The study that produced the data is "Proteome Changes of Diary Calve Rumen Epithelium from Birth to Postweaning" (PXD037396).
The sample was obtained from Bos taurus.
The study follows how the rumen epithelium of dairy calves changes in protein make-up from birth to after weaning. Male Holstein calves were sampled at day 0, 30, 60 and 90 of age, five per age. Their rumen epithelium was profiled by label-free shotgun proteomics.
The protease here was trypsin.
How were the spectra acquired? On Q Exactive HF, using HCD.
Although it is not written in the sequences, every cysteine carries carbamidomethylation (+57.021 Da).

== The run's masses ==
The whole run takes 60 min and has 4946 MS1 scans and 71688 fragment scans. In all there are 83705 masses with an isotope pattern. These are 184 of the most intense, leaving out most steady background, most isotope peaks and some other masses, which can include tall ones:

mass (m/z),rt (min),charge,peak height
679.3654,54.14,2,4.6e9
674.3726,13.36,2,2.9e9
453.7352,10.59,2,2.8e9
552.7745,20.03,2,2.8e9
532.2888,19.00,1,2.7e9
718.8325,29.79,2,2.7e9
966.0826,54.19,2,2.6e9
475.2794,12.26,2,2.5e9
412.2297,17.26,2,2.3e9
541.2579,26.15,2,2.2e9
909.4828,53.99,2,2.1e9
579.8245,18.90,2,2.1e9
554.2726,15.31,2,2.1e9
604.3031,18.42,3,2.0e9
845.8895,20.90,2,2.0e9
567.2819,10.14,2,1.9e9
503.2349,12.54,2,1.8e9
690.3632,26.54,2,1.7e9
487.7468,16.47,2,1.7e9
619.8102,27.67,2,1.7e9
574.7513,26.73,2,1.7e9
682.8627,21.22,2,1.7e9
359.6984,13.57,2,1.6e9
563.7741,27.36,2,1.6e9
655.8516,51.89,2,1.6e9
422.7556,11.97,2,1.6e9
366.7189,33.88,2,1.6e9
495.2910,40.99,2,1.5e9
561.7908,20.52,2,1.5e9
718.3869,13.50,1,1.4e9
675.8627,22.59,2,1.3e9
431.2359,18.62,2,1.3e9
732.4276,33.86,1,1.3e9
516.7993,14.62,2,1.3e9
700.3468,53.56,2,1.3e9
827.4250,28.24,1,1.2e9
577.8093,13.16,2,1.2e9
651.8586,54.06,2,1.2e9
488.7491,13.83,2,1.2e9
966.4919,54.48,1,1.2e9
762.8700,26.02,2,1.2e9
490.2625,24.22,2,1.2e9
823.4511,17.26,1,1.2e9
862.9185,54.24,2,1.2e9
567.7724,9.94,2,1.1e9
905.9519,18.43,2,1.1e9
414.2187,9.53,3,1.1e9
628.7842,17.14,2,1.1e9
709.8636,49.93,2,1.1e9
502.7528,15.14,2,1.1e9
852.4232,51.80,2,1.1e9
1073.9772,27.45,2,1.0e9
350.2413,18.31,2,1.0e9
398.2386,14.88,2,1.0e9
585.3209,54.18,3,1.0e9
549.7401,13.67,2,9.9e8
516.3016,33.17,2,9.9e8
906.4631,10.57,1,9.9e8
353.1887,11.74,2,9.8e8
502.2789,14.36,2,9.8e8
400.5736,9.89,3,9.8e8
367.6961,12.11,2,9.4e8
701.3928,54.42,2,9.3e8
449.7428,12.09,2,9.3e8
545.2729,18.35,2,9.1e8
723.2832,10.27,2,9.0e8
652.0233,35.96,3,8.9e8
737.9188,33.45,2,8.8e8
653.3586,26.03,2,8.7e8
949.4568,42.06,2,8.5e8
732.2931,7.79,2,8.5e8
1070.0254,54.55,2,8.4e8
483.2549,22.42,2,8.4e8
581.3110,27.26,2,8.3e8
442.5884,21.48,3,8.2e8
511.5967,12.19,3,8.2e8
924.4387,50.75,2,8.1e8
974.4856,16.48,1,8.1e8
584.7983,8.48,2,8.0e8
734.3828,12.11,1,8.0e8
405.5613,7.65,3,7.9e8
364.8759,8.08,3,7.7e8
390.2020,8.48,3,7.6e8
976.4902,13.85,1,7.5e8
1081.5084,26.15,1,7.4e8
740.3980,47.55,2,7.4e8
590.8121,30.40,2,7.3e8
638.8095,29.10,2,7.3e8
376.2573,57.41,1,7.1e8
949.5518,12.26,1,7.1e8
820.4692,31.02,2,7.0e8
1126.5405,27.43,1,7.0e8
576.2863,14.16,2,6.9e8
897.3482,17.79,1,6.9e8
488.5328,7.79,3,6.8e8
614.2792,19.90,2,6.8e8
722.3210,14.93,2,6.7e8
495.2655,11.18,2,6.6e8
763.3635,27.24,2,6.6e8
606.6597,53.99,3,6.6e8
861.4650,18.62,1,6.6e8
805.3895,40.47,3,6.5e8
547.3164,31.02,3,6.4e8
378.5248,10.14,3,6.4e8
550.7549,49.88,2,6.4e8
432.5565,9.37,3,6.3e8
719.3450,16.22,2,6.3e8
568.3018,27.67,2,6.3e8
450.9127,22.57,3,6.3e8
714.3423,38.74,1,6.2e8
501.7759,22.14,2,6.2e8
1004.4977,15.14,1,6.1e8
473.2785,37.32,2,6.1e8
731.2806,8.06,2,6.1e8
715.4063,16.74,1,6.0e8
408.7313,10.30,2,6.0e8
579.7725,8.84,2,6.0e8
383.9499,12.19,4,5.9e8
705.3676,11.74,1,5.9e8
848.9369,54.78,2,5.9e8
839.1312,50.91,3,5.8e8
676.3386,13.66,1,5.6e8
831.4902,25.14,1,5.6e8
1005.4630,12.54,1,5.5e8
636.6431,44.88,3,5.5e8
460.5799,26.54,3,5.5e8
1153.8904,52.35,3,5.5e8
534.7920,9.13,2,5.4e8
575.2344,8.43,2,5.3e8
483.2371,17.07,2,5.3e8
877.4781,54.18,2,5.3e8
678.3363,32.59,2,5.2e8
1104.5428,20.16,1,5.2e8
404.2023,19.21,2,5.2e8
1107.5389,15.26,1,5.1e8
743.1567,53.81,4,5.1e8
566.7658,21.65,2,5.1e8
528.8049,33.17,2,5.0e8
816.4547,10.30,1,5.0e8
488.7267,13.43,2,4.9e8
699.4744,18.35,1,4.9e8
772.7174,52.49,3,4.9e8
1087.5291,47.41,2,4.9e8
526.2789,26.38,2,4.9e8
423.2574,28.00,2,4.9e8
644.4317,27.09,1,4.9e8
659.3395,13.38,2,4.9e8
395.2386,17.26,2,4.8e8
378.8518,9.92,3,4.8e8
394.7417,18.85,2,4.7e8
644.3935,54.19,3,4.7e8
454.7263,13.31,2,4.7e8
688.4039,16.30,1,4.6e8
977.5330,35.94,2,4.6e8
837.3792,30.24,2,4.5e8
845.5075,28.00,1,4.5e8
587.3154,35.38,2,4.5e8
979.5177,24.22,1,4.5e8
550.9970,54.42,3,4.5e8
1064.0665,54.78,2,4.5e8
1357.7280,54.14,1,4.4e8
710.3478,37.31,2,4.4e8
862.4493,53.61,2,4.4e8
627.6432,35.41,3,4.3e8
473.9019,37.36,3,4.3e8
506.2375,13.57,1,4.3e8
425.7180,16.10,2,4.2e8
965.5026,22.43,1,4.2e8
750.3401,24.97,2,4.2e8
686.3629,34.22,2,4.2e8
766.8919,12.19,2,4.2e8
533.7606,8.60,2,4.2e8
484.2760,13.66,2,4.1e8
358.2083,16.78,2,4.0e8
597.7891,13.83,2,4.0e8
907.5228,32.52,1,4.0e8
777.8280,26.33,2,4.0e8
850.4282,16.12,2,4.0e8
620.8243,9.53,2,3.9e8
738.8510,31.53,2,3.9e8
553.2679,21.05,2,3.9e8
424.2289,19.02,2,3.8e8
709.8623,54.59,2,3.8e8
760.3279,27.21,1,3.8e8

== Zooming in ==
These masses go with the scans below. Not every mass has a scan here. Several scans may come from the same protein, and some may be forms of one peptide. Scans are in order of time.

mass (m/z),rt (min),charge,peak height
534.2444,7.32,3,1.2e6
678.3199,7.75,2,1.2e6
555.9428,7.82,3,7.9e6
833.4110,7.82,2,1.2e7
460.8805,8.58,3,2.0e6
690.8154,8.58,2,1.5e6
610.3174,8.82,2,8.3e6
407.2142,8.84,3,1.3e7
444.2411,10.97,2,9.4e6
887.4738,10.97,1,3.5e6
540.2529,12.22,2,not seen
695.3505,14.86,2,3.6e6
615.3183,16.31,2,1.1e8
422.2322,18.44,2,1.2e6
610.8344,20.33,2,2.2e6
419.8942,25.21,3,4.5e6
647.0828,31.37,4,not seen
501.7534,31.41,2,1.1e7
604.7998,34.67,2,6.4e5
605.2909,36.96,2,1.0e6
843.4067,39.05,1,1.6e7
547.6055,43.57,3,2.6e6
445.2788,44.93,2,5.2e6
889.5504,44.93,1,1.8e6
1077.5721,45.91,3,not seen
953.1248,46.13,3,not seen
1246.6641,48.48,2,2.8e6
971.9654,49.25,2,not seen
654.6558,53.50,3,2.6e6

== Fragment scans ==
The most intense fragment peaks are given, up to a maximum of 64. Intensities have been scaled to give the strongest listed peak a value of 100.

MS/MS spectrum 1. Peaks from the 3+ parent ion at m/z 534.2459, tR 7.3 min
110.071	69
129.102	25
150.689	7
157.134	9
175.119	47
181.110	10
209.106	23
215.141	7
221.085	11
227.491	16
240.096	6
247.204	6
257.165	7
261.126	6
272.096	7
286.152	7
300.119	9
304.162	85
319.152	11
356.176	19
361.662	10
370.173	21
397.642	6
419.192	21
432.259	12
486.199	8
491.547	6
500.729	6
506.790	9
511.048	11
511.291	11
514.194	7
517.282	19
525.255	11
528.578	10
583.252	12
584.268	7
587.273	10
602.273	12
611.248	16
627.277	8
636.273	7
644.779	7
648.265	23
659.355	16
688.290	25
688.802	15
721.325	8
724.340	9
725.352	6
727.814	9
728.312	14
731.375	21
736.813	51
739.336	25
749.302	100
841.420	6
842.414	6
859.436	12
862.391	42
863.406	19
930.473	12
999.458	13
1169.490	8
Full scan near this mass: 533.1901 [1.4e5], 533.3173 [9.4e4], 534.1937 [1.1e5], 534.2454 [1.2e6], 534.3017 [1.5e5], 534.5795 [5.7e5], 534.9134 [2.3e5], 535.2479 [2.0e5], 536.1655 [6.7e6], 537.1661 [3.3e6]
Peak labels:
- y1, 175.119
- y2, 304.162
- y3, 419.192
- y5, 648.265
- y6, 749.302
- y7, 862.391
- y8, 999.458
- y11++, 644.779
- y12++, 688.290
- y13++, 736.813
- y13+++, 491.547
- b6, 602.273
- b7, 739.336
- b7++, 370.173
- y2-H2O, 286.152
- y11-NH3++, 636.273
- y13-H2O++, 727.814
- y13-NH3++, 728.312
- b6-H2O, 584.268
- b7-H2O, 721.325
- b7-NH3++, 361.662
- b10-H2O++, 525.255
- b11-NH3++, 583.252
- precursor-NH3+++, 528.578
- IT internal, 215.141
- PSD internal, 300.119
- imm H, 110.071
Suggested sequence: KPSDSSHITNDDER
Probability correct: 99%
Not ruled out: n/a
Protein: Structural maintenance of chromosomes flexible hinge domain-containing protein 1 (SMCHD1, A0AAA9RTW0)

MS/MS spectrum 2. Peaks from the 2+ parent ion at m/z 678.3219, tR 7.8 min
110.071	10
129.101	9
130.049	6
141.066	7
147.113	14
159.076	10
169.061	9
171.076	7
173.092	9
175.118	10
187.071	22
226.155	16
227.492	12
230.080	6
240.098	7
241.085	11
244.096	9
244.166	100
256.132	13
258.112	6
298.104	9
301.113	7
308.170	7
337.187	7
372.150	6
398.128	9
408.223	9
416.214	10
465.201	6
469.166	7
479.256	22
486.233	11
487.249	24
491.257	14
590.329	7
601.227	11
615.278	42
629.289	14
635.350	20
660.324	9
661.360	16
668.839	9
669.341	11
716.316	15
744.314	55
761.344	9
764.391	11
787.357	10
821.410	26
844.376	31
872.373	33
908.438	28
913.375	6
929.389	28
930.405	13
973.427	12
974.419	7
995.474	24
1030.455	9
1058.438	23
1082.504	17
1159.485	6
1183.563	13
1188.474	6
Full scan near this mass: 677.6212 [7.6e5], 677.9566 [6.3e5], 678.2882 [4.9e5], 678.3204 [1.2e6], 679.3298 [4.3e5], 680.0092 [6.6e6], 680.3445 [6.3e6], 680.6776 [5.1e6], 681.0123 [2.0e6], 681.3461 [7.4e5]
Peak labels:
- y1, 175.118
- y5, 491.257
- y6, 590.329
- y8, 764.391
- y9, 821.410
- y10, 908.438
- y11, 995.474
- y12, 1082.504
- y13, 1183.563
- b2, 173.092
- y7-NH3, 660.324
- b3-H2O, 256.132
Suggested sequence: ATTSSSGSSVSTAGR
Probability correct: 99%
Not ruled out: n/a
Protein: Lamin-B2 (LMNB2, F1MJI7)

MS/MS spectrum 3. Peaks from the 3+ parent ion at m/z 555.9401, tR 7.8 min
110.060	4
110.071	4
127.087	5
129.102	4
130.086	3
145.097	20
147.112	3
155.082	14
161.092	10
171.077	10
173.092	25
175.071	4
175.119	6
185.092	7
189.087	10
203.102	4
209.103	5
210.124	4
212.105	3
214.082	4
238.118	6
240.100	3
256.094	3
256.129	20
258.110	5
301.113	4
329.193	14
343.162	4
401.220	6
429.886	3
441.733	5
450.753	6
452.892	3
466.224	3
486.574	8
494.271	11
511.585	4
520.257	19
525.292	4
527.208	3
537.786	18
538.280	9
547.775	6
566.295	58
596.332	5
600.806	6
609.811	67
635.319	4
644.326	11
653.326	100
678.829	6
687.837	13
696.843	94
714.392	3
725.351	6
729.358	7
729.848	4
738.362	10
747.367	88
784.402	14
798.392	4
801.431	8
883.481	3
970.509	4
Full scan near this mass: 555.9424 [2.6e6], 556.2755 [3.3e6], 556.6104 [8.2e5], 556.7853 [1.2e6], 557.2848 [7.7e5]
Against scan 2, the neutral mass is about 310.17 Da heavier. Shared peaks include that scan's b2 and y1. Shifted by that mass: scan 2's y5 to 801.431 (y8 here).
Peak labels:
- y1, 175.119
- y3, 329.193
- y8, 801.431
- y8++, 401.220
- y9++, 450.753
- y10++, 494.271
- y11++, 537.786
- y12++, 566.295
- y13++, 609.811
- y14++, 653.326
- y15++, 696.843
- y16++, 747.367
- b2, 173.092
- y5-NH3, 525.292
- y8-NH3, 784.402
- y9-NH3, 883.481
- y10-NH3, 970.509
- y13-H2O++, 600.806
- y14-H2O++, 644.326
- y15-H2O++, 687.837
- y16-H2O++, 738.362
- b2-H2O, 155.082
- b3-H2O, 256.129
- b4-H2O, 343.162
- a2, 145.097
- TS-CO internal, 161.092
- TS-H2O internal, 171.077
- SS internal, 175.071
- TT-H2O internal, 185.092
- TS internal, 189.087
- TT internal, 203.102
Suggested sequence: ATTSSSGSSVSTAGRPGR
Probability correct: 99%
Not ruled out: n/a
Protein: Lamin-B2 (LMNB2, F1MJI7)

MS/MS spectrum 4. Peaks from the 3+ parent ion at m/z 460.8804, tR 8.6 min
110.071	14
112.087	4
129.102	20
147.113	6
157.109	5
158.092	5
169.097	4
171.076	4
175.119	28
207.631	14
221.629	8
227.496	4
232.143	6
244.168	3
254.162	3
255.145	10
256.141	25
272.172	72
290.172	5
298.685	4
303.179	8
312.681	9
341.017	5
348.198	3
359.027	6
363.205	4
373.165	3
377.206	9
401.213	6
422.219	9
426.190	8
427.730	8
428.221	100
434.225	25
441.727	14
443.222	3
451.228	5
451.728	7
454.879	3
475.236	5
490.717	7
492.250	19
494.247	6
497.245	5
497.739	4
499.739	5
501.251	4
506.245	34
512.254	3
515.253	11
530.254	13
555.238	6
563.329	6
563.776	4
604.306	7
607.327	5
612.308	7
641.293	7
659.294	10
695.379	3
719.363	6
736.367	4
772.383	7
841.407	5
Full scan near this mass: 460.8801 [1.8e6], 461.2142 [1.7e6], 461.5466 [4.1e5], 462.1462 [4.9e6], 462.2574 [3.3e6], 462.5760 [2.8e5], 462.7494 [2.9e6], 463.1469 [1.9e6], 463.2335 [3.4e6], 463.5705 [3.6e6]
Peak labels:
- y1, 175.119
- y2, 272.172
- y3, 401.213
- y4, 530.254
- y5, 659.294
- y6, 772.383
- b2++, 157.109
- b3++, 221.629
- b6++, 426.190
- b7++, 490.717
- b8++, 555.238
- y1-NH3, 158.092
- y2-H2O, 254.162
- y2-NH3, 255.145
- y4-H2O, 512.254
- y5-H2O, 641.293
- y7-H3PO4, 841.407
- y9-H3PO4++, 563.776
- b4-H3PO4++, 256.141
- b5-H3PO4++, 312.681
- b6-H3PO4++, 377.206
- b7-H3PO4++, 441.727
- b8-H3PO4++, 506.245
- precursor-H3PO4+++, 428.221
- precursor-H2O+++, 454.879
- imm R-NH3, 112.087
Suggested sequence: RRES[Phospho]LEEEPR
Probability correct: 99%
Not ruled out: n/a
Protein: Epidermal growth factor receptor kinase substrate 8-like protein 2 (EPS8L2, G5E5T1)

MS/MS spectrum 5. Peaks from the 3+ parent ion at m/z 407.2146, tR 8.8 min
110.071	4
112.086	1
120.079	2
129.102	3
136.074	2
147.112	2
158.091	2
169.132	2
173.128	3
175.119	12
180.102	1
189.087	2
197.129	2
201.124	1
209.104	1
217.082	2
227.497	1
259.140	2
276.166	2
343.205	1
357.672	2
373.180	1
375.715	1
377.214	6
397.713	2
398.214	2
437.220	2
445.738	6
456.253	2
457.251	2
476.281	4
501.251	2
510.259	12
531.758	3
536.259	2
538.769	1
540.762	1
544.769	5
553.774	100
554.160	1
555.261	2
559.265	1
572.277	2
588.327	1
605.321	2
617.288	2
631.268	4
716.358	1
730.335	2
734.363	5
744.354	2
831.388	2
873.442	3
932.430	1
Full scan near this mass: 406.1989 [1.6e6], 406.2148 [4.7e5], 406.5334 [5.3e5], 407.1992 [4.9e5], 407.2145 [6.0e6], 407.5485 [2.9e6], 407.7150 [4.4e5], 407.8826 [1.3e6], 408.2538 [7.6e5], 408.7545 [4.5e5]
Peak labels:
- y1, 175.119
- y2, 276.166
- y3, 377.214
- y4, 476.281
- y5, 605.321
- y6, 734.363
- y7++, 445.738
- y8++, 510.259
- y9++, 553.774
- b2, 201.124
- b6, 744.354
- y1-NH3, 158.091
- y2-NH3, 259.140
- y6-H2O, 716.358
- y7-NH3, 873.442
- y7-NH3++, 437.220
- y8-H2O++, 501.251
- y9-H2O++, 544.769
- a2, 173.128
- SE-CO internal, 189.087
- SE internal, 217.082
- SER internal, 373.180
- imm R-NH3, 112.086
Suggested sequence: ISEREEVTTR
Probability correct: 99%
Not ruled out: n/a
Protein: Lamin-B2 (LMNB2, F1MJI7)

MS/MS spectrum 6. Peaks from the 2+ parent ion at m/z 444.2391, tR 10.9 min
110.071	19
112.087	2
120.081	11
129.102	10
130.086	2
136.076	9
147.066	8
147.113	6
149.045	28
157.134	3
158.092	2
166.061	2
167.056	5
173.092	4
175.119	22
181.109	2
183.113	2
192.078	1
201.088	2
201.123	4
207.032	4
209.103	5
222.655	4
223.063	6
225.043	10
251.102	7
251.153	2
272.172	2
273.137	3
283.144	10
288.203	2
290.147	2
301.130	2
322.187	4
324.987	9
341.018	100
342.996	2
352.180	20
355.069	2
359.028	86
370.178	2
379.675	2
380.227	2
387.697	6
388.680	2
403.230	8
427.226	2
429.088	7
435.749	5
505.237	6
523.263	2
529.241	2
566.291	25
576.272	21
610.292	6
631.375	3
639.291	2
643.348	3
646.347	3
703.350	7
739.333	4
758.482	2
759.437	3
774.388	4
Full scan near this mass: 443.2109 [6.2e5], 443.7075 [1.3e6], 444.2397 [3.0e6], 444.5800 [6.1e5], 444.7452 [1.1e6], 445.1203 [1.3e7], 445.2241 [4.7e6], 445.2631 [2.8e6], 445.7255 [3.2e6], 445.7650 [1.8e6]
Peak labels:
- y1, 175.119
- y2, 290.147
- y3, 403.230
- y4, 566.291
- y5, 703.350
- y5++, 352.180
- y6, 774.388
- y6++, 387.697
- b3, 322.187
- y1-NH3, 158.092
- a2, 157.134
- HYID internal, 529.241
- imm H, 110.071
- imm R-NH3, 112.087
- imm Y, 136.076
Suggested sequence: LAHYIDR
Probability correct: 95%
Not ruled out: IAHYLDR, probability 5%
The sequence fits with Ile and with Leu.
Protein: Lamin-B2 (LMNB2, F1MJI7)

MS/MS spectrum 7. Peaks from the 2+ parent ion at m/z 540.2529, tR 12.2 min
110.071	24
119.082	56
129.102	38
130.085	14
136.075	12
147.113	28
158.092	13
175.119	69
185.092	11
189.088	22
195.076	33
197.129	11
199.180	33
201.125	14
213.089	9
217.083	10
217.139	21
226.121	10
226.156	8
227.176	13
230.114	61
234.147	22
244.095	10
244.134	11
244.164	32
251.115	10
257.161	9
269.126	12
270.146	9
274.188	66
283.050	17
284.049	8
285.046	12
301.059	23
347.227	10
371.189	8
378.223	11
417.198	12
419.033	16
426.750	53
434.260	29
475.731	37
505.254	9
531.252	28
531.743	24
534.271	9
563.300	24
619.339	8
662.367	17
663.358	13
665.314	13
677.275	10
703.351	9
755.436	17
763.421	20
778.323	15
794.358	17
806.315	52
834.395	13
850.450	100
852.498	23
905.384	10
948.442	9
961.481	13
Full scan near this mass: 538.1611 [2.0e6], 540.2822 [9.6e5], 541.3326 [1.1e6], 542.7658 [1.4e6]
Peak labels:
- y1, 175.119
- y2, 274.188
- y4, 534.271
- y5, 665.314
- y6, 794.358
- y7++, 475.731
- b5, 677.275
- b6, 806.315
- b7, 905.384
- y1-NH3, 158.092
- y2-NH3, 257.161
- b2-NH3, 269.126
- a6, 778.323
- precursor-H2O++, 531.252
- precursor-NH3++, 531.743
Suggested sequence: EREMMEVR
Probability correct: 99%
Not ruled out: n/a
Protein: Lamin-B2 (LMNB2, F1MJI7)

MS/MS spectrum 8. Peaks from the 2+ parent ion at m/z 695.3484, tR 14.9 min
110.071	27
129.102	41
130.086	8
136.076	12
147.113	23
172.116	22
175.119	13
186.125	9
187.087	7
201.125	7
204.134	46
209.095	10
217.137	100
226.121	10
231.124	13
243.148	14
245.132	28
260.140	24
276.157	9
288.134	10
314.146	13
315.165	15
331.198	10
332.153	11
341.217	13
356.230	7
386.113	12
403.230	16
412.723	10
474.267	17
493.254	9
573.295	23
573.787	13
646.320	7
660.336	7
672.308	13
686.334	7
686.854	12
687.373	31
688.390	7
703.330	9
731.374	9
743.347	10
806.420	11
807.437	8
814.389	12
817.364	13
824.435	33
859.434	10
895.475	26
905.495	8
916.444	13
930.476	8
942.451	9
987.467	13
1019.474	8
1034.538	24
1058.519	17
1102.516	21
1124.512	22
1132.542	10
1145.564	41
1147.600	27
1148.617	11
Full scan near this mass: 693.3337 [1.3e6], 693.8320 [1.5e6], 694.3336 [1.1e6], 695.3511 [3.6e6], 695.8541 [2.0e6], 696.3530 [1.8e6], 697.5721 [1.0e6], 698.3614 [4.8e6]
Peak labels:
- y1, 147.113
- y2, 204.134
- y4, 403.230
- y5, 474.267
- y7, 687.373
- y8, 824.435
- y8++, 412.723
- y9, 895.475
- y11, 1145.564
- y11++, 573.295
- b2, 245.132
- b6, 703.330
- b7, 817.364
- b8, 916.444
- b9, 987.467
- b10, 1058.519
- y1-H2O, 129.102
- y1-NH3, 130.086
- y2-H2O, 186.125
- y3-NH3, 315.165
- a2, 217.137
- IS internal, 201.125
- imm H, 110.071
- imm Y, 136.076
Suggested sequence: MISYAHNVAAQGK
Probability correct: 99%
Not ruled out: n/a
Protein: Rab GDP dissociation inhibitor alpha (GDI1, P21856)

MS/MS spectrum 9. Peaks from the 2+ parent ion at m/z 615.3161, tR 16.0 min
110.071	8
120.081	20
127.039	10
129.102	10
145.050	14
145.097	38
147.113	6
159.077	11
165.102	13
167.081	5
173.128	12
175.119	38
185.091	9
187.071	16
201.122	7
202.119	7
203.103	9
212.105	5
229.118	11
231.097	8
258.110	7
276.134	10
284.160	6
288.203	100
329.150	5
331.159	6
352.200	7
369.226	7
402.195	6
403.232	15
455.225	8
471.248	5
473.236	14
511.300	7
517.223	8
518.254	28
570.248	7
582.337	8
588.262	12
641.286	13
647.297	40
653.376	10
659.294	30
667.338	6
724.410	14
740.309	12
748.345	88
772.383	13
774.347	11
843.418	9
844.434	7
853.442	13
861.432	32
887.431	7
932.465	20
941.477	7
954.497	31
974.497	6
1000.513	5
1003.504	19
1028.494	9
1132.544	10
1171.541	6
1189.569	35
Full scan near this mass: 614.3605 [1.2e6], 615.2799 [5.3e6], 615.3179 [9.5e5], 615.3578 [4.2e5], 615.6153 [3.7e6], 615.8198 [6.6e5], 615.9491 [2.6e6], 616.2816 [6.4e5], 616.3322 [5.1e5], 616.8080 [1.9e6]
Peak labels:
- y1, 175.119
- y3, 369.226
- y5, 511.300
- y6, 582.337
- y7, 653.376
- y8, 724.410
- y9, 853.442
- y10, 954.497
- b2, 276.134
- y3-NH3, 352.200
- imm F, 120.081
Suggested sequence: FQTEAAAAAPPR
Probability correct: 99%
Not ruled out: n/a
Protein: BAG family molecular chaperone regulator 3 (BAG3, F1MIU2)

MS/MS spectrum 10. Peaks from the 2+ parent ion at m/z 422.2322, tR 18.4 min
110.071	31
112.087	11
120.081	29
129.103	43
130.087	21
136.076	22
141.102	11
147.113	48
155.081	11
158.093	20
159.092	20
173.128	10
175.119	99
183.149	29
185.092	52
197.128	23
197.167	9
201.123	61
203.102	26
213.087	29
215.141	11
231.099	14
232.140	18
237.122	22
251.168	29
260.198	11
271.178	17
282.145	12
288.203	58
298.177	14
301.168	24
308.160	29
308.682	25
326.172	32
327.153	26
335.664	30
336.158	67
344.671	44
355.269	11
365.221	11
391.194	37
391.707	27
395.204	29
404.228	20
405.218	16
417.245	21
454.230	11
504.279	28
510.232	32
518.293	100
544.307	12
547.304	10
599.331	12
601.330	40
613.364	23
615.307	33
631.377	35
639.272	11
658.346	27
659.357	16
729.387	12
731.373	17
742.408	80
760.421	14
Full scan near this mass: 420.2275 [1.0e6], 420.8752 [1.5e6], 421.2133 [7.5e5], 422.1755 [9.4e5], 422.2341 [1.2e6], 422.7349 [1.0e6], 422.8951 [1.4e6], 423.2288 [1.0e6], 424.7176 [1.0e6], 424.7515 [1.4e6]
Peak labels:
- y1, 175.119
- y2, 288.203
- y4, 518.293
- y5, 631.377
- b2, 213.087
- b3, 326.172
- y1-NH3, 158.093
- y2-NH3, 271.178
- y5-H2O, 613.364
- b3-H2O, 308.160
- a2, 185.092
- a3, 298.177
- imm R-NH3, 112.087
Suggested sequence: [Gln->pyro-Glu]-QTLETIR
Probability correct: 85%
Not ruled out: n/a
Protein: a variant or close relative of Lamin-B2 (LMNB2, F1MJI7)

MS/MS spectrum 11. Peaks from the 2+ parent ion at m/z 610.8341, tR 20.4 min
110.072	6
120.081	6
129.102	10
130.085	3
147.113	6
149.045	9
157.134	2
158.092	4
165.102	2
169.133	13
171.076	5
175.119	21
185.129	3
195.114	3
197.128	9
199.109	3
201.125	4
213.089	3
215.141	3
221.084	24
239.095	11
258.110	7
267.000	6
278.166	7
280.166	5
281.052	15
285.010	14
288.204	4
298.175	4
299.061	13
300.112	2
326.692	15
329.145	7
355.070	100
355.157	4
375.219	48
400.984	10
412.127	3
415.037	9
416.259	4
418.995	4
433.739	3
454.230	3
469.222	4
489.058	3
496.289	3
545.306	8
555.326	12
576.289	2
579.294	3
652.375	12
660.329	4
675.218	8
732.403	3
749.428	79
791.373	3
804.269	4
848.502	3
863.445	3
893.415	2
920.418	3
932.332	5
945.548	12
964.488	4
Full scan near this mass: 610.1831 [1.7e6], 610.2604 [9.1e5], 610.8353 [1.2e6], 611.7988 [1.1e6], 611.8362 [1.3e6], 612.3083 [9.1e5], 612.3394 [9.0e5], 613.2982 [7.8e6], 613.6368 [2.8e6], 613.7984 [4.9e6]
Peak labels:
- y1, 175.119
- y5, 555.326
- y6, 652.375
- y6++, 326.692
- y7, 749.428
- y7++, 375.219
- y8, 848.502
- y9, 945.548
- y1-NH3, 158.092
- y7-NH3, 732.403
- b3-H2O, 258.110
- b4-H2O, 355.157
- b5-H2O, 454.230
- TPV-H2O internal, 280.166
- TPV internal, 298.175
Suggested sequence: SSTPVPPPPSVR
Probability correct: 99%
Not ruled out: n/a
Protein: BAG family molecular chaperone regulator 3 (BAG3, F1MIU2)

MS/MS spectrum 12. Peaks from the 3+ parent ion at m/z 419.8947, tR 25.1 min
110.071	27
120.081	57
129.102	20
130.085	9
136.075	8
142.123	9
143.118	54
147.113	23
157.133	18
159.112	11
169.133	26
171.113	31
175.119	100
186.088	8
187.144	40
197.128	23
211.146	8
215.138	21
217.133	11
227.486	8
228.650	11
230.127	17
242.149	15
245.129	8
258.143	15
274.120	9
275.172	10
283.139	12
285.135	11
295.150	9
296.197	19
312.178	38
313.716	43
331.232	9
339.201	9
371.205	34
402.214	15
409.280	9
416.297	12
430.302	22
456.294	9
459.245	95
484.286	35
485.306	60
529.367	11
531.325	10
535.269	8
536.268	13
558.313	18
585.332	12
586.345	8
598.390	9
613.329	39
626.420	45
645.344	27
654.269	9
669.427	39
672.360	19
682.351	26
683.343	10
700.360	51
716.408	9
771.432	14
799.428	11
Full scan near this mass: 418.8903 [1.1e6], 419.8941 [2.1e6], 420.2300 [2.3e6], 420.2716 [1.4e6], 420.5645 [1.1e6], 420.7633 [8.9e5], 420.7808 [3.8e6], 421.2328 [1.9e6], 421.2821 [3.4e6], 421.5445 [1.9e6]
Peak labels:
- y1, 175.119
- y2, 312.178
- y3, 459.245
- y3++, 230.127
- y4, 558.313
- y5, 645.344
- b3, 371.205
- b4, 484.286
- b5, 613.329
- b6, 700.360
- b7, 799.428
- y2-NH3, 295.150
- b2-NH3++, 120.081
- b6-H2O, 682.351
- a4, 456.294
- a5, 585.332
- a7, 771.432
- FH internal, 285.135
- imm H, 110.071
Suggested sequence: VRDLESVFHR
Probability correct: 99%
Not ruled out: n/a
Protein: Lamin-B2 (LMNB2, F1MJI7)
Another precursor seems to contribute: LTPVVLAK [z=2] - y1 147.113, b2 215.138, y3 331.232, y4 430.302, y5 529.367, y6 626.420

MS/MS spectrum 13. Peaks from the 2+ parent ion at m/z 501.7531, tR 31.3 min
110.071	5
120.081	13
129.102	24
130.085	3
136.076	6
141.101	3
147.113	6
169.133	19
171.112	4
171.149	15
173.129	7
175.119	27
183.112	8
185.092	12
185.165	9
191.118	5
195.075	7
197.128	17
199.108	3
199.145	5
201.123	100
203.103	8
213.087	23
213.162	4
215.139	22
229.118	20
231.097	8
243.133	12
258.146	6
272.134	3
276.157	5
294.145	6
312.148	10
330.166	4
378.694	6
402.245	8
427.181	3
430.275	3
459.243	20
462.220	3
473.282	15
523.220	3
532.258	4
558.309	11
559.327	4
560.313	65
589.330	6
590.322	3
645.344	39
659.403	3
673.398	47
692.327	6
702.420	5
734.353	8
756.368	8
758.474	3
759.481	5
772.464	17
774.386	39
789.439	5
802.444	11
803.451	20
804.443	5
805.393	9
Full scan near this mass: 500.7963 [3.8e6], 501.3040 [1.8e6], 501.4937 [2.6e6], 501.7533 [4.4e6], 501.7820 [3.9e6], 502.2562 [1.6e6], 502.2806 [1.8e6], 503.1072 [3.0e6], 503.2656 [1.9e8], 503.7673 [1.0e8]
Against scan 12, the neutral mass is about 255.17 Da lighter. Shared peaks include that scan's y1, y3, y4 and y5. Moved by the same mass: scan 12's b4 to 229.118 (b2 here).
Peak labels:
- y1, 175.119
- y3, 459.243
- y4, 558.309
- y5, 645.344
- y6, 774.386
- b2, 229.118
- y6-H2O, 756.368
- y6-H2O++, 378.694
- b4-H2O, 427.181
- a2, 201.123
- a3, 330.166
- imm H, 110.071
- imm F, 120.081
Suggested sequence: DLESVFHR
Probability correct: 98%
Not ruled out: n/a
Protein: Lamin-B2 (LMNB2, F1MJI7)

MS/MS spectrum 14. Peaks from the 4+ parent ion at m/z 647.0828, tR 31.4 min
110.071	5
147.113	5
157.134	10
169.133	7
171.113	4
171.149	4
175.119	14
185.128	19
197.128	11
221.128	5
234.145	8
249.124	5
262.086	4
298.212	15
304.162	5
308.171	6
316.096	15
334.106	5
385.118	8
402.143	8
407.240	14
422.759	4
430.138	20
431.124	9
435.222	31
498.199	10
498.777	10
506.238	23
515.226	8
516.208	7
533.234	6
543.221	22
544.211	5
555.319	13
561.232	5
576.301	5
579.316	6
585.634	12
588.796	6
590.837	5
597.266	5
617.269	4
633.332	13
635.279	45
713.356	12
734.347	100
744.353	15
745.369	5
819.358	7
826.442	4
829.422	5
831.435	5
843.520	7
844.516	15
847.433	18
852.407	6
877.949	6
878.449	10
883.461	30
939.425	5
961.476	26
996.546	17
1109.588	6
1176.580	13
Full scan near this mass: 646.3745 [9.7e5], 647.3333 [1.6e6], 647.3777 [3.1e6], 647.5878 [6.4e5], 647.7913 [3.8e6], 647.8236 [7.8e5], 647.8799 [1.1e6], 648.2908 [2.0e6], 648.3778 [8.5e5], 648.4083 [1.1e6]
Peak labels:
- y1, 175.119
- y7, 852.407
- y10, 1176.580
- y10++, 588.796
- y15++, 829.422
- y16++, 877.949
- y16+++, 585.634
- b3, 308.171
- b4, 407.240
- b6, 633.332
- b8, 831.435
- imm H, 110.071
- y16++ isotope, 878.449
Suggested sequence: HGLVPEPTPPGDVLPQVSSQHTHR
Probability correct: 90%
Not ruled out: n/a
Protein: Epidermal growth factor receptor kinase substrate 8-like protein 2 (EPS8L2, G5E5T1)
Another precursor seems to contribute: LAILGIHNEVSK [z=2] - y1 147.113, b2 185.128, y2 234.145, b3 298.212, y5 576.301, y6 713.356, y7 826.442, y8 883.461, y9 996.546

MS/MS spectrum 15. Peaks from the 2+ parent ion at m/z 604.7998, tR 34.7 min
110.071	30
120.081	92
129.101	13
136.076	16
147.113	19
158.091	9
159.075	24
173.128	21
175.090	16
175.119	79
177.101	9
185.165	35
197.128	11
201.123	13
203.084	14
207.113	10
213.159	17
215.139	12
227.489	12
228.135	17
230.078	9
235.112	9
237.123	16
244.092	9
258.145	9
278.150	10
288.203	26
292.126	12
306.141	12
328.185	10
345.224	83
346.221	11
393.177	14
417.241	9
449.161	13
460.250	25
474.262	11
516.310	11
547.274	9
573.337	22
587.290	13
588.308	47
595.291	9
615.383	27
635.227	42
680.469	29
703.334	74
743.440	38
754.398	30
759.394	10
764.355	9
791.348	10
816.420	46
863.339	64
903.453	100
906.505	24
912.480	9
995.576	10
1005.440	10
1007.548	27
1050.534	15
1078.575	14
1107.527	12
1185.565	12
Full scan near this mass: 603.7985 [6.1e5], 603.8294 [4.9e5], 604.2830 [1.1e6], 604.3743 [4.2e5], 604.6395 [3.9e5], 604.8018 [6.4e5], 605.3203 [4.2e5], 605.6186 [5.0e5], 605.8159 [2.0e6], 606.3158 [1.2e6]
Peak labels:
- y1, 175.119
- y2, 288.203
- y3, 417.241
- y4, 474.262
- y5, 588.308
- y6, 703.334
- y7, 816.420
- y8, 903.453
- y9, 1050.534
- y10, 1107.527
- b2, 159.075
- b3, 306.141
- b4, 393.177
- y1-NH3, 158.091
- a3, 278.150
- GFS internal, 292.126
- imm F, 120.081
Suggested sequence: TGFSLDNGELR
Probability correct: 99%
Not ruled out: n/a
Protein: NSFL1 cofactor p47 (NSFL1C, Q3SZC4)

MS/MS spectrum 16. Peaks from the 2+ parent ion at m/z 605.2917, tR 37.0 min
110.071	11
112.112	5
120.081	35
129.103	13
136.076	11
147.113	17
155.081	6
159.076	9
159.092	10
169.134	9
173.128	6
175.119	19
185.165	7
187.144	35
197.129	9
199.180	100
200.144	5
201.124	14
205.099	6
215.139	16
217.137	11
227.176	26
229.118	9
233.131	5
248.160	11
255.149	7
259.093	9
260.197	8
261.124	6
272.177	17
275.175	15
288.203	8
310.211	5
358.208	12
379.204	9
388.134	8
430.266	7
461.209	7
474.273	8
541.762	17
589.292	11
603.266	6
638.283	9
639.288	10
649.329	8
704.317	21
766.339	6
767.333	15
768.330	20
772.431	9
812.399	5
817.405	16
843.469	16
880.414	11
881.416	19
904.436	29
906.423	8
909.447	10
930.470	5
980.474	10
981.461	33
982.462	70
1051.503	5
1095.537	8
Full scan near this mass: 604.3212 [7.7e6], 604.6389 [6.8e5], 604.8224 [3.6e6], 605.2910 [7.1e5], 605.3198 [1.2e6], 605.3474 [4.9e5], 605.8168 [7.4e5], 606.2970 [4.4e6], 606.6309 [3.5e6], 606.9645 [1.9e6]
Compared with scan 15, this peptide measures about 0.98 Da heavier. The peaks in common include scan 15's b2, y1, y2 and y4. Shifted by that mass: scan 15's y5 to 589.292, y6 to 704.317, y7 to 817.405, y8 to 904.436, y9 to 1051.503.
Peak labels:
- y1, 175.119
- y2, 288.203
- y4, 474.273
- y5, 589.292
- y6, 704.317
- y7, 817.405
- y8, 904.436
- y9, 1051.503
- b2, 159.076
- imm F, 120.081
Suggested sequence: TGFSLDN[Deamidated]GELR
Probability correct: 98%
Not ruled out: n/a
Protein: NSFL1 cofactor p47 (NSFL1C, Q3SZC4)

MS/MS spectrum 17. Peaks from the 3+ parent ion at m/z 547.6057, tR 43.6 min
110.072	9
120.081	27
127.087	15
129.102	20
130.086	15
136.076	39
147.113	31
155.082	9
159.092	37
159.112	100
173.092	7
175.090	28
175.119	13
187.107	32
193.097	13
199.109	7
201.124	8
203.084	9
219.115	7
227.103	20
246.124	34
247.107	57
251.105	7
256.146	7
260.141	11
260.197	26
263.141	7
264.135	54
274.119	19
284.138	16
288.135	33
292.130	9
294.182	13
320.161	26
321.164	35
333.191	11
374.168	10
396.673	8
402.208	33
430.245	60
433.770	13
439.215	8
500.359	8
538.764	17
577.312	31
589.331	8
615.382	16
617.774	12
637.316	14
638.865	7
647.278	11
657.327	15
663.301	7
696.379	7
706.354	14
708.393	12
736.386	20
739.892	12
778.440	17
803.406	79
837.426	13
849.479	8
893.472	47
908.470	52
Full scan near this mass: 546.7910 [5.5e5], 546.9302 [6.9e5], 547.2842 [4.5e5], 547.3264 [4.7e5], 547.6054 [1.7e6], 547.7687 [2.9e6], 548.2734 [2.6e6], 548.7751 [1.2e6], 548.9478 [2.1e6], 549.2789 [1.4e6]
Peak labels:
- y1, 147.113
- y2, 294.182
- y5, 637.316
- y6, 736.386
- y7, 849.479
- b5, 663.301
- b6++, 396.673
- b10++, 617.774
- y1-H2O, 129.102
- y1-NH3, 130.086
- imm F, 120.081
Suggested sequence: KRS[Phospho]PNELVDDLFK
Probability correct: 75%
Not ruled out: n/a
Protein: NSFL1 cofactor p47 (NSFL1C, Q3SZC4), if the peptide is right

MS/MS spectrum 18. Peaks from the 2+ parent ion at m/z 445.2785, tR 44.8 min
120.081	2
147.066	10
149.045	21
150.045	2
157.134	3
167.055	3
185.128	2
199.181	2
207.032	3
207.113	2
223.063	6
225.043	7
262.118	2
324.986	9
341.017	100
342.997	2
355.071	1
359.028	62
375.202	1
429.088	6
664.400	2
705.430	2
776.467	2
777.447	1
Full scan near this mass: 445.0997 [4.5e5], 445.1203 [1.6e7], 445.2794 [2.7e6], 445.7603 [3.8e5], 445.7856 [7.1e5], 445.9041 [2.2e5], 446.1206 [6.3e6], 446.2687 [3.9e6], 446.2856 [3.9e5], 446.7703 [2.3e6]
Peak labels:
- y6, 705.430
- y7, 776.467
- b2, 185.128
- a2, 157.134
- imm F, 120.081
Suggested sequence: LAFNLLAK
Probability correct: 90%
Not ruled out: n/a
Protein: Epidermal growth factor receptor kinase substrate 8-like protein 2 (EPS8L2, G5E5T1)

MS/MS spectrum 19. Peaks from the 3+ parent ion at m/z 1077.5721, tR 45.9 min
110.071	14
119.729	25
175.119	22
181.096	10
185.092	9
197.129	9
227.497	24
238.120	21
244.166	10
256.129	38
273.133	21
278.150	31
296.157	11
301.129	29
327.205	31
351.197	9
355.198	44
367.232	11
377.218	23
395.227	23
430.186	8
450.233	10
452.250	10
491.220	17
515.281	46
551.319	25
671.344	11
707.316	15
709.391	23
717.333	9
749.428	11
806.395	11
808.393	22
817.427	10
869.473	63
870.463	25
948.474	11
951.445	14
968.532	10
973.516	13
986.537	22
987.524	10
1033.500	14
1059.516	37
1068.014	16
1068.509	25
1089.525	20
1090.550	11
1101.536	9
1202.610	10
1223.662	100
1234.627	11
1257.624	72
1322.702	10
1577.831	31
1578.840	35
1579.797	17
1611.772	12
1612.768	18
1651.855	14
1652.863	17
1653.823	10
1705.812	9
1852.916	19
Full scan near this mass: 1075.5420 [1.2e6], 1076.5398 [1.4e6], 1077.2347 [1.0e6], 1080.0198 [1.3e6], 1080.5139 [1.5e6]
Peak labels:
- y2, 244.166
- y5, 515.281
- y9, 869.473
- y10, 968.532
- y13, 1223.662
- y17, 1577.831
- y21++, 986.537
- b2, 197.129
- b4, 355.198
- b5, 452.250
- b6, 551.319
- b8, 808.393
- b11, 1089.525
- b13, 1257.624
- b17, 1651.855
- a4, 327.205
- PSA-H2O internal, 238.120
- PSA internal, 256.129
- PPTV internal, 395.227
- PPSPA internal, 450.233
- y17 isotope, 1578.840
- b17 isotope, 1652.863
Suggested sequence: VPSAPVPCPPSPAPPTVPSAVPSAVPSAVPSSPK at M+2
Probability correct: 90%
Not ruled out: n/a
Protein: BAG family molecular chaperone regulator 3 (BAG3, F1MIU2)

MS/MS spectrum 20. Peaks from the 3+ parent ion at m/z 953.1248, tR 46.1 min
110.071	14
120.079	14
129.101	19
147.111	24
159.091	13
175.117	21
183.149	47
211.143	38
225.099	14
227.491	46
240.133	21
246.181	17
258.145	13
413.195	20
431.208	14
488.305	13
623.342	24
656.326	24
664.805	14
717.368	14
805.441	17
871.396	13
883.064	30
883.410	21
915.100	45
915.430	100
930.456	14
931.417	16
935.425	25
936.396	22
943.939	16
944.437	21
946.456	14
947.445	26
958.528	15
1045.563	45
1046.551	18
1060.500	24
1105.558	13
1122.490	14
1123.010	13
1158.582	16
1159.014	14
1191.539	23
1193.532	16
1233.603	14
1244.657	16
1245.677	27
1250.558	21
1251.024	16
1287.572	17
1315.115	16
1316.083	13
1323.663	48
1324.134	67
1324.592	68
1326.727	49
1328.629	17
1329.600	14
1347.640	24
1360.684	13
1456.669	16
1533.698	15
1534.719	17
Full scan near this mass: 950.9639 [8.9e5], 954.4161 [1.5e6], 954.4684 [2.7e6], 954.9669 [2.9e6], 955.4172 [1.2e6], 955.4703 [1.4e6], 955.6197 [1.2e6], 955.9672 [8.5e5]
Peak labels:
- y1, 147.111
- y2, 246.181
- y4, 488.305
- y6, 717.368
- y9, 1060.500
- y10, 1191.539
- y11, 1328.629
- y11++, 664.805
- y12, 1456.669
- y15++, 915.430
- y19++, 1122.490
- b2, 211.143
- y1-H2O, 129.101
- y23-NH3++, 1315.115
- b17-H2O++, 947.445
- a2, 183.149
- imm H, 110.071
- imm F, 120.079
Suggested sequence: LPPSFAGNKDELMQHMDEVNDELVK at M+1
Probability correct: 70%
Not ruled out: LPPSFAGN[Deamidated]KDELMQHMDEVNDELVK, probability 20%
Deamidation and a 13C precursor both add about 1 Da.
Protein: Epidermal growth factor receptor kinase substrate 8-like protein 2 (EPS8L2, G5E5T1)

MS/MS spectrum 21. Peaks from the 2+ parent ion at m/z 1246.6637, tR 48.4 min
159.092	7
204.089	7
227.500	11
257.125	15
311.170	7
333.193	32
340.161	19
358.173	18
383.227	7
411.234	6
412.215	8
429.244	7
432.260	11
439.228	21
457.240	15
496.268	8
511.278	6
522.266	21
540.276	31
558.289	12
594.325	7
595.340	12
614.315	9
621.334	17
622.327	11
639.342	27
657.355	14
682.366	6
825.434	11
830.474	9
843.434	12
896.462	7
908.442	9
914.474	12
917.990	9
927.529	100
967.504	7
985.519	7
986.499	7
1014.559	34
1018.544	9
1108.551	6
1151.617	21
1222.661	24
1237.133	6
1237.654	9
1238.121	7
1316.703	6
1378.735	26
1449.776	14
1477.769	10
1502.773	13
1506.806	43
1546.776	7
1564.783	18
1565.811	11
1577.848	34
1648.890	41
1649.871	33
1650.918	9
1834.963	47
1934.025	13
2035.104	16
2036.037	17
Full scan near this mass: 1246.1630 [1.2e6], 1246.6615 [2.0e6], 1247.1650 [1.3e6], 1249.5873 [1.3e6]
Peak labels:
- y2, 333.193
- y3, 432.260
- y7, 830.474
- y8, 927.529
- y9, 1014.559
- y10, 1151.617
- y11, 1222.661
- y13, 1378.735
- y14, 1449.776
- y15, 1506.806
- y16, 1577.848
- y17, 1648.890
- y18, 1834.963
- y18++, 917.990
- y19, 1934.025
- y19++, 967.504
- y20, 2035.104
- b3, 257.125
- b4, 358.173
- b5, 457.240
- b6, 558.289
- b7, 657.355
- b8, 843.434
- b9, 914.474
- b10, 985.519
- b16, 1477.769
- b17, 1564.783
- b4-H2O, 340.161
- b5-H2O, 439.228
- b6-H2O, 540.276
- b7-H2O, 639.342
- b8-H2O, 825.434
- b9-H2O, 896.462
- b17-H2O, 1546.776
- a5, 429.244
- precursor-NH3++, 1237.654
- imm W, 159.092
Suggested sequence: AGQTVTVWAAGAGVAHSPPSTLVWK at M+1
Probability correct: 99%
Not ruled out: n/a
Protein: Lamin-B2 (LMNB2, F1MJI7)

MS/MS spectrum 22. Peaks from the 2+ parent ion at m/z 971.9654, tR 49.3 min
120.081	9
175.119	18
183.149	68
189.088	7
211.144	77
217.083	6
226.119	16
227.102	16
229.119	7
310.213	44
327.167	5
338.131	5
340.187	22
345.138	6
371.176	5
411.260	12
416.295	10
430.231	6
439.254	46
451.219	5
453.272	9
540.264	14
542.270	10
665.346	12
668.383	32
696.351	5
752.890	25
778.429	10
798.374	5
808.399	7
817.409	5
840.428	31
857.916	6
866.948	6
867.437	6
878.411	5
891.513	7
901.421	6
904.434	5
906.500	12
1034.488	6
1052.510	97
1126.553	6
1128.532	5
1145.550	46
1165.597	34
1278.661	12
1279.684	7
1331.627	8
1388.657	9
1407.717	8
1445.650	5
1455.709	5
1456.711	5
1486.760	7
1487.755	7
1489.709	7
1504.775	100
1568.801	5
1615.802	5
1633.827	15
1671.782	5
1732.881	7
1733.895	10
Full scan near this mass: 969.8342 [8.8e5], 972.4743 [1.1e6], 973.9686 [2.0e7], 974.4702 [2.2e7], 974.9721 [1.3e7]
Peak labels:
- y1, 175.119
- y4, 540.264
- y7, 901.421
- y9, 1145.550
- y10, 1331.627
- y11, 1388.657
- y12, 1489.709
- y14++, 857.916
- b2, 229.119
- b7, 798.374
- y9-NH3, 1128.532
- b8-NH3, 878.411
- imm F, 120.081
Suggested sequence: IDPQTGWPFFVDHNNR
Probability correct: 90%
Not ruled out: n/a
Protein: BAG family molecular chaperone regulator 3 (BAG3, F1MIU2)

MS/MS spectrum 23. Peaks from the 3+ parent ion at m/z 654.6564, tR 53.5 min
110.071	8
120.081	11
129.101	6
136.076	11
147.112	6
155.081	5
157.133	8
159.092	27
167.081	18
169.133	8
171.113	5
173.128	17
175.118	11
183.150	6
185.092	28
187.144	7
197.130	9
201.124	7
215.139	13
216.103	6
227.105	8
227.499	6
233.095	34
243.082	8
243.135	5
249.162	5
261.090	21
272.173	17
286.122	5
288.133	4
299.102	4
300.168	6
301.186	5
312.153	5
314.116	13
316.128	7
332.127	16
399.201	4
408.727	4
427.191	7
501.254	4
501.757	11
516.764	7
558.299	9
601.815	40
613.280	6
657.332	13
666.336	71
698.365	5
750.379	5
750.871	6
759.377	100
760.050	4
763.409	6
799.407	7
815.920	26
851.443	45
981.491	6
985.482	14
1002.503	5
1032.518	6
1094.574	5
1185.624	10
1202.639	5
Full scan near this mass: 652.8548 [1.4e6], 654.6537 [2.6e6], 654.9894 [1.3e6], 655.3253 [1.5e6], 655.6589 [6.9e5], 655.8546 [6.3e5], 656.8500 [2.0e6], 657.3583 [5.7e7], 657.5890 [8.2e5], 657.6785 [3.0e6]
Peak labels:
- y1, 175.118
- y2, 272.173
- y6++, 408.727
- y8, 1002.503
- y8++, 501.757
- y9++, 558.299
- y10, 1202.639
- y10++, 601.815
- y11++, 666.336
- y12++, 759.377
- y13++, 815.920
- y14++, 851.443
- b2, 261.090
- b3, 332.127
- y5-NH3, 698.365
- y8-NH3, 985.482
- y11-H2O++, 657.332
- y12-H2O++, 750.379
- y12-NH3++, 750.871
- b2-H2O, 243.082
- b3-H2O, 314.116
- b5-H2O, 613.280
- a2, 233.095
- LG internal, 171.113
- SL-CO internal, 173.128
- SL internal, 201.124
- TW internal, 288.133
- LW internal, 300.168
- WE internal, 316.128
- imm W, 159.092
Suggested sequence: EMALWESLGETWTRPR
Probability correct: 99%
Not ruled out: n/a
Protein: Epidermal growth factor receptor kinase substrate 8-like protein 2 (EPS8L2, G5E5T1)

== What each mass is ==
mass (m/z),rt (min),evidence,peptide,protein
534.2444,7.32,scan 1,KPSDSSHITNDDER,SMCHD1
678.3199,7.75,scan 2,ATTSSSGSSVSTAGR,LMNB2
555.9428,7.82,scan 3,ATTSSSGSSVSTAGRPGR,LMNB2
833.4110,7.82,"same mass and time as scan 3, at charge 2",ATTSSSGSSVSTAGRPGR,LMNB2
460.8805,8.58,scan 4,RRES[Phospho]LEEEPR,EPS8L2
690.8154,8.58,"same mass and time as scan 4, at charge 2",RRES[Phospho]LEEEPR,EPS8L2
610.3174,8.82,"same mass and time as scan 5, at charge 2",ISEREEVTTR,LMNB2
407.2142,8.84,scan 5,ISEREEVTTR,LMNB2
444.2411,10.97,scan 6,LAHYIDR,LMNB2
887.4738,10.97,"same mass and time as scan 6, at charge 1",LAHYIDR,LMNB2
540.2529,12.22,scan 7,EREMMEVR,LMNB2
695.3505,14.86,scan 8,MISYAHNVAAQGK,GDI1
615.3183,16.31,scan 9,FQTEAAAAAPPR,BAG3
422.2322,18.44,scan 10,[Gln->pyro-Glu]-QTLETIR,a variant or close relative of LMNB2
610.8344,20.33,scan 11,SSTPVPPPPSVR,BAG3
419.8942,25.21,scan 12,VRDLESVFHR,LMNB2
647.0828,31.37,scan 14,HGLVPEPTPPGDVLPQVSSQHTHR,EPS8L2
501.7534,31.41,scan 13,DLESVFHR,LMNB2
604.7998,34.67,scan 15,TGFSLDNGELR,NSFL1C
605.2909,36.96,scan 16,TGFSLDN[Deamidated]GELR,NSFL1C
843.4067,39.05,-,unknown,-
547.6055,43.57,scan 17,KRS[Phospho]PNELVDDLFK (uncertain),"NSFL1C, if the peptide is right"
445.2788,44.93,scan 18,LAFNLLAK,EPS8L2
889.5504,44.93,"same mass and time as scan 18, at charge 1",LAFNLLAK,EPS8L2
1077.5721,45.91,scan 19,VPSAPVPCPPSPAPPTVPSAVPSAVPSAVPSSPK at M+2,BAG3
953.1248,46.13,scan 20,LPPSFAGNKDELMQHMDEVNDELVK at M+1 (uncertain),EPS8L2
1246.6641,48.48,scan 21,AGQTVTVWAAGAGVAHSPPSTLVWK at M+1,LMNB2
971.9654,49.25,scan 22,IDPQTGWPFFVDHNNR,BAG3
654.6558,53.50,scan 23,EMALWESLGETWTRPR,EPS8L2

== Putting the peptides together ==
- Scans 2, 3, 5, 6, 7, 10, 12, 13 and 21: 9 peptides of Lamin-B2 (LMNB2, F1MJI7) or of its close relatives.
- Scans 4, 14, 18, 20 and 23: 5 peptides of Epidermal growth factor receptor kinase substrate 8-like protein 2 (EPS8L2, G5E5T1). These scans cover residues 375-384, 462-469, 527-542, 600-623 and 710-734 of its 851 residues.
- Scans 9, 11, 19 and 22: 4 peptides of BAG family molecular chaperone regulator 3 (BAG3, F1MIU2). These scans cover residues 32-47, 123-134, 286-297 and 368-401 of its 585 residues.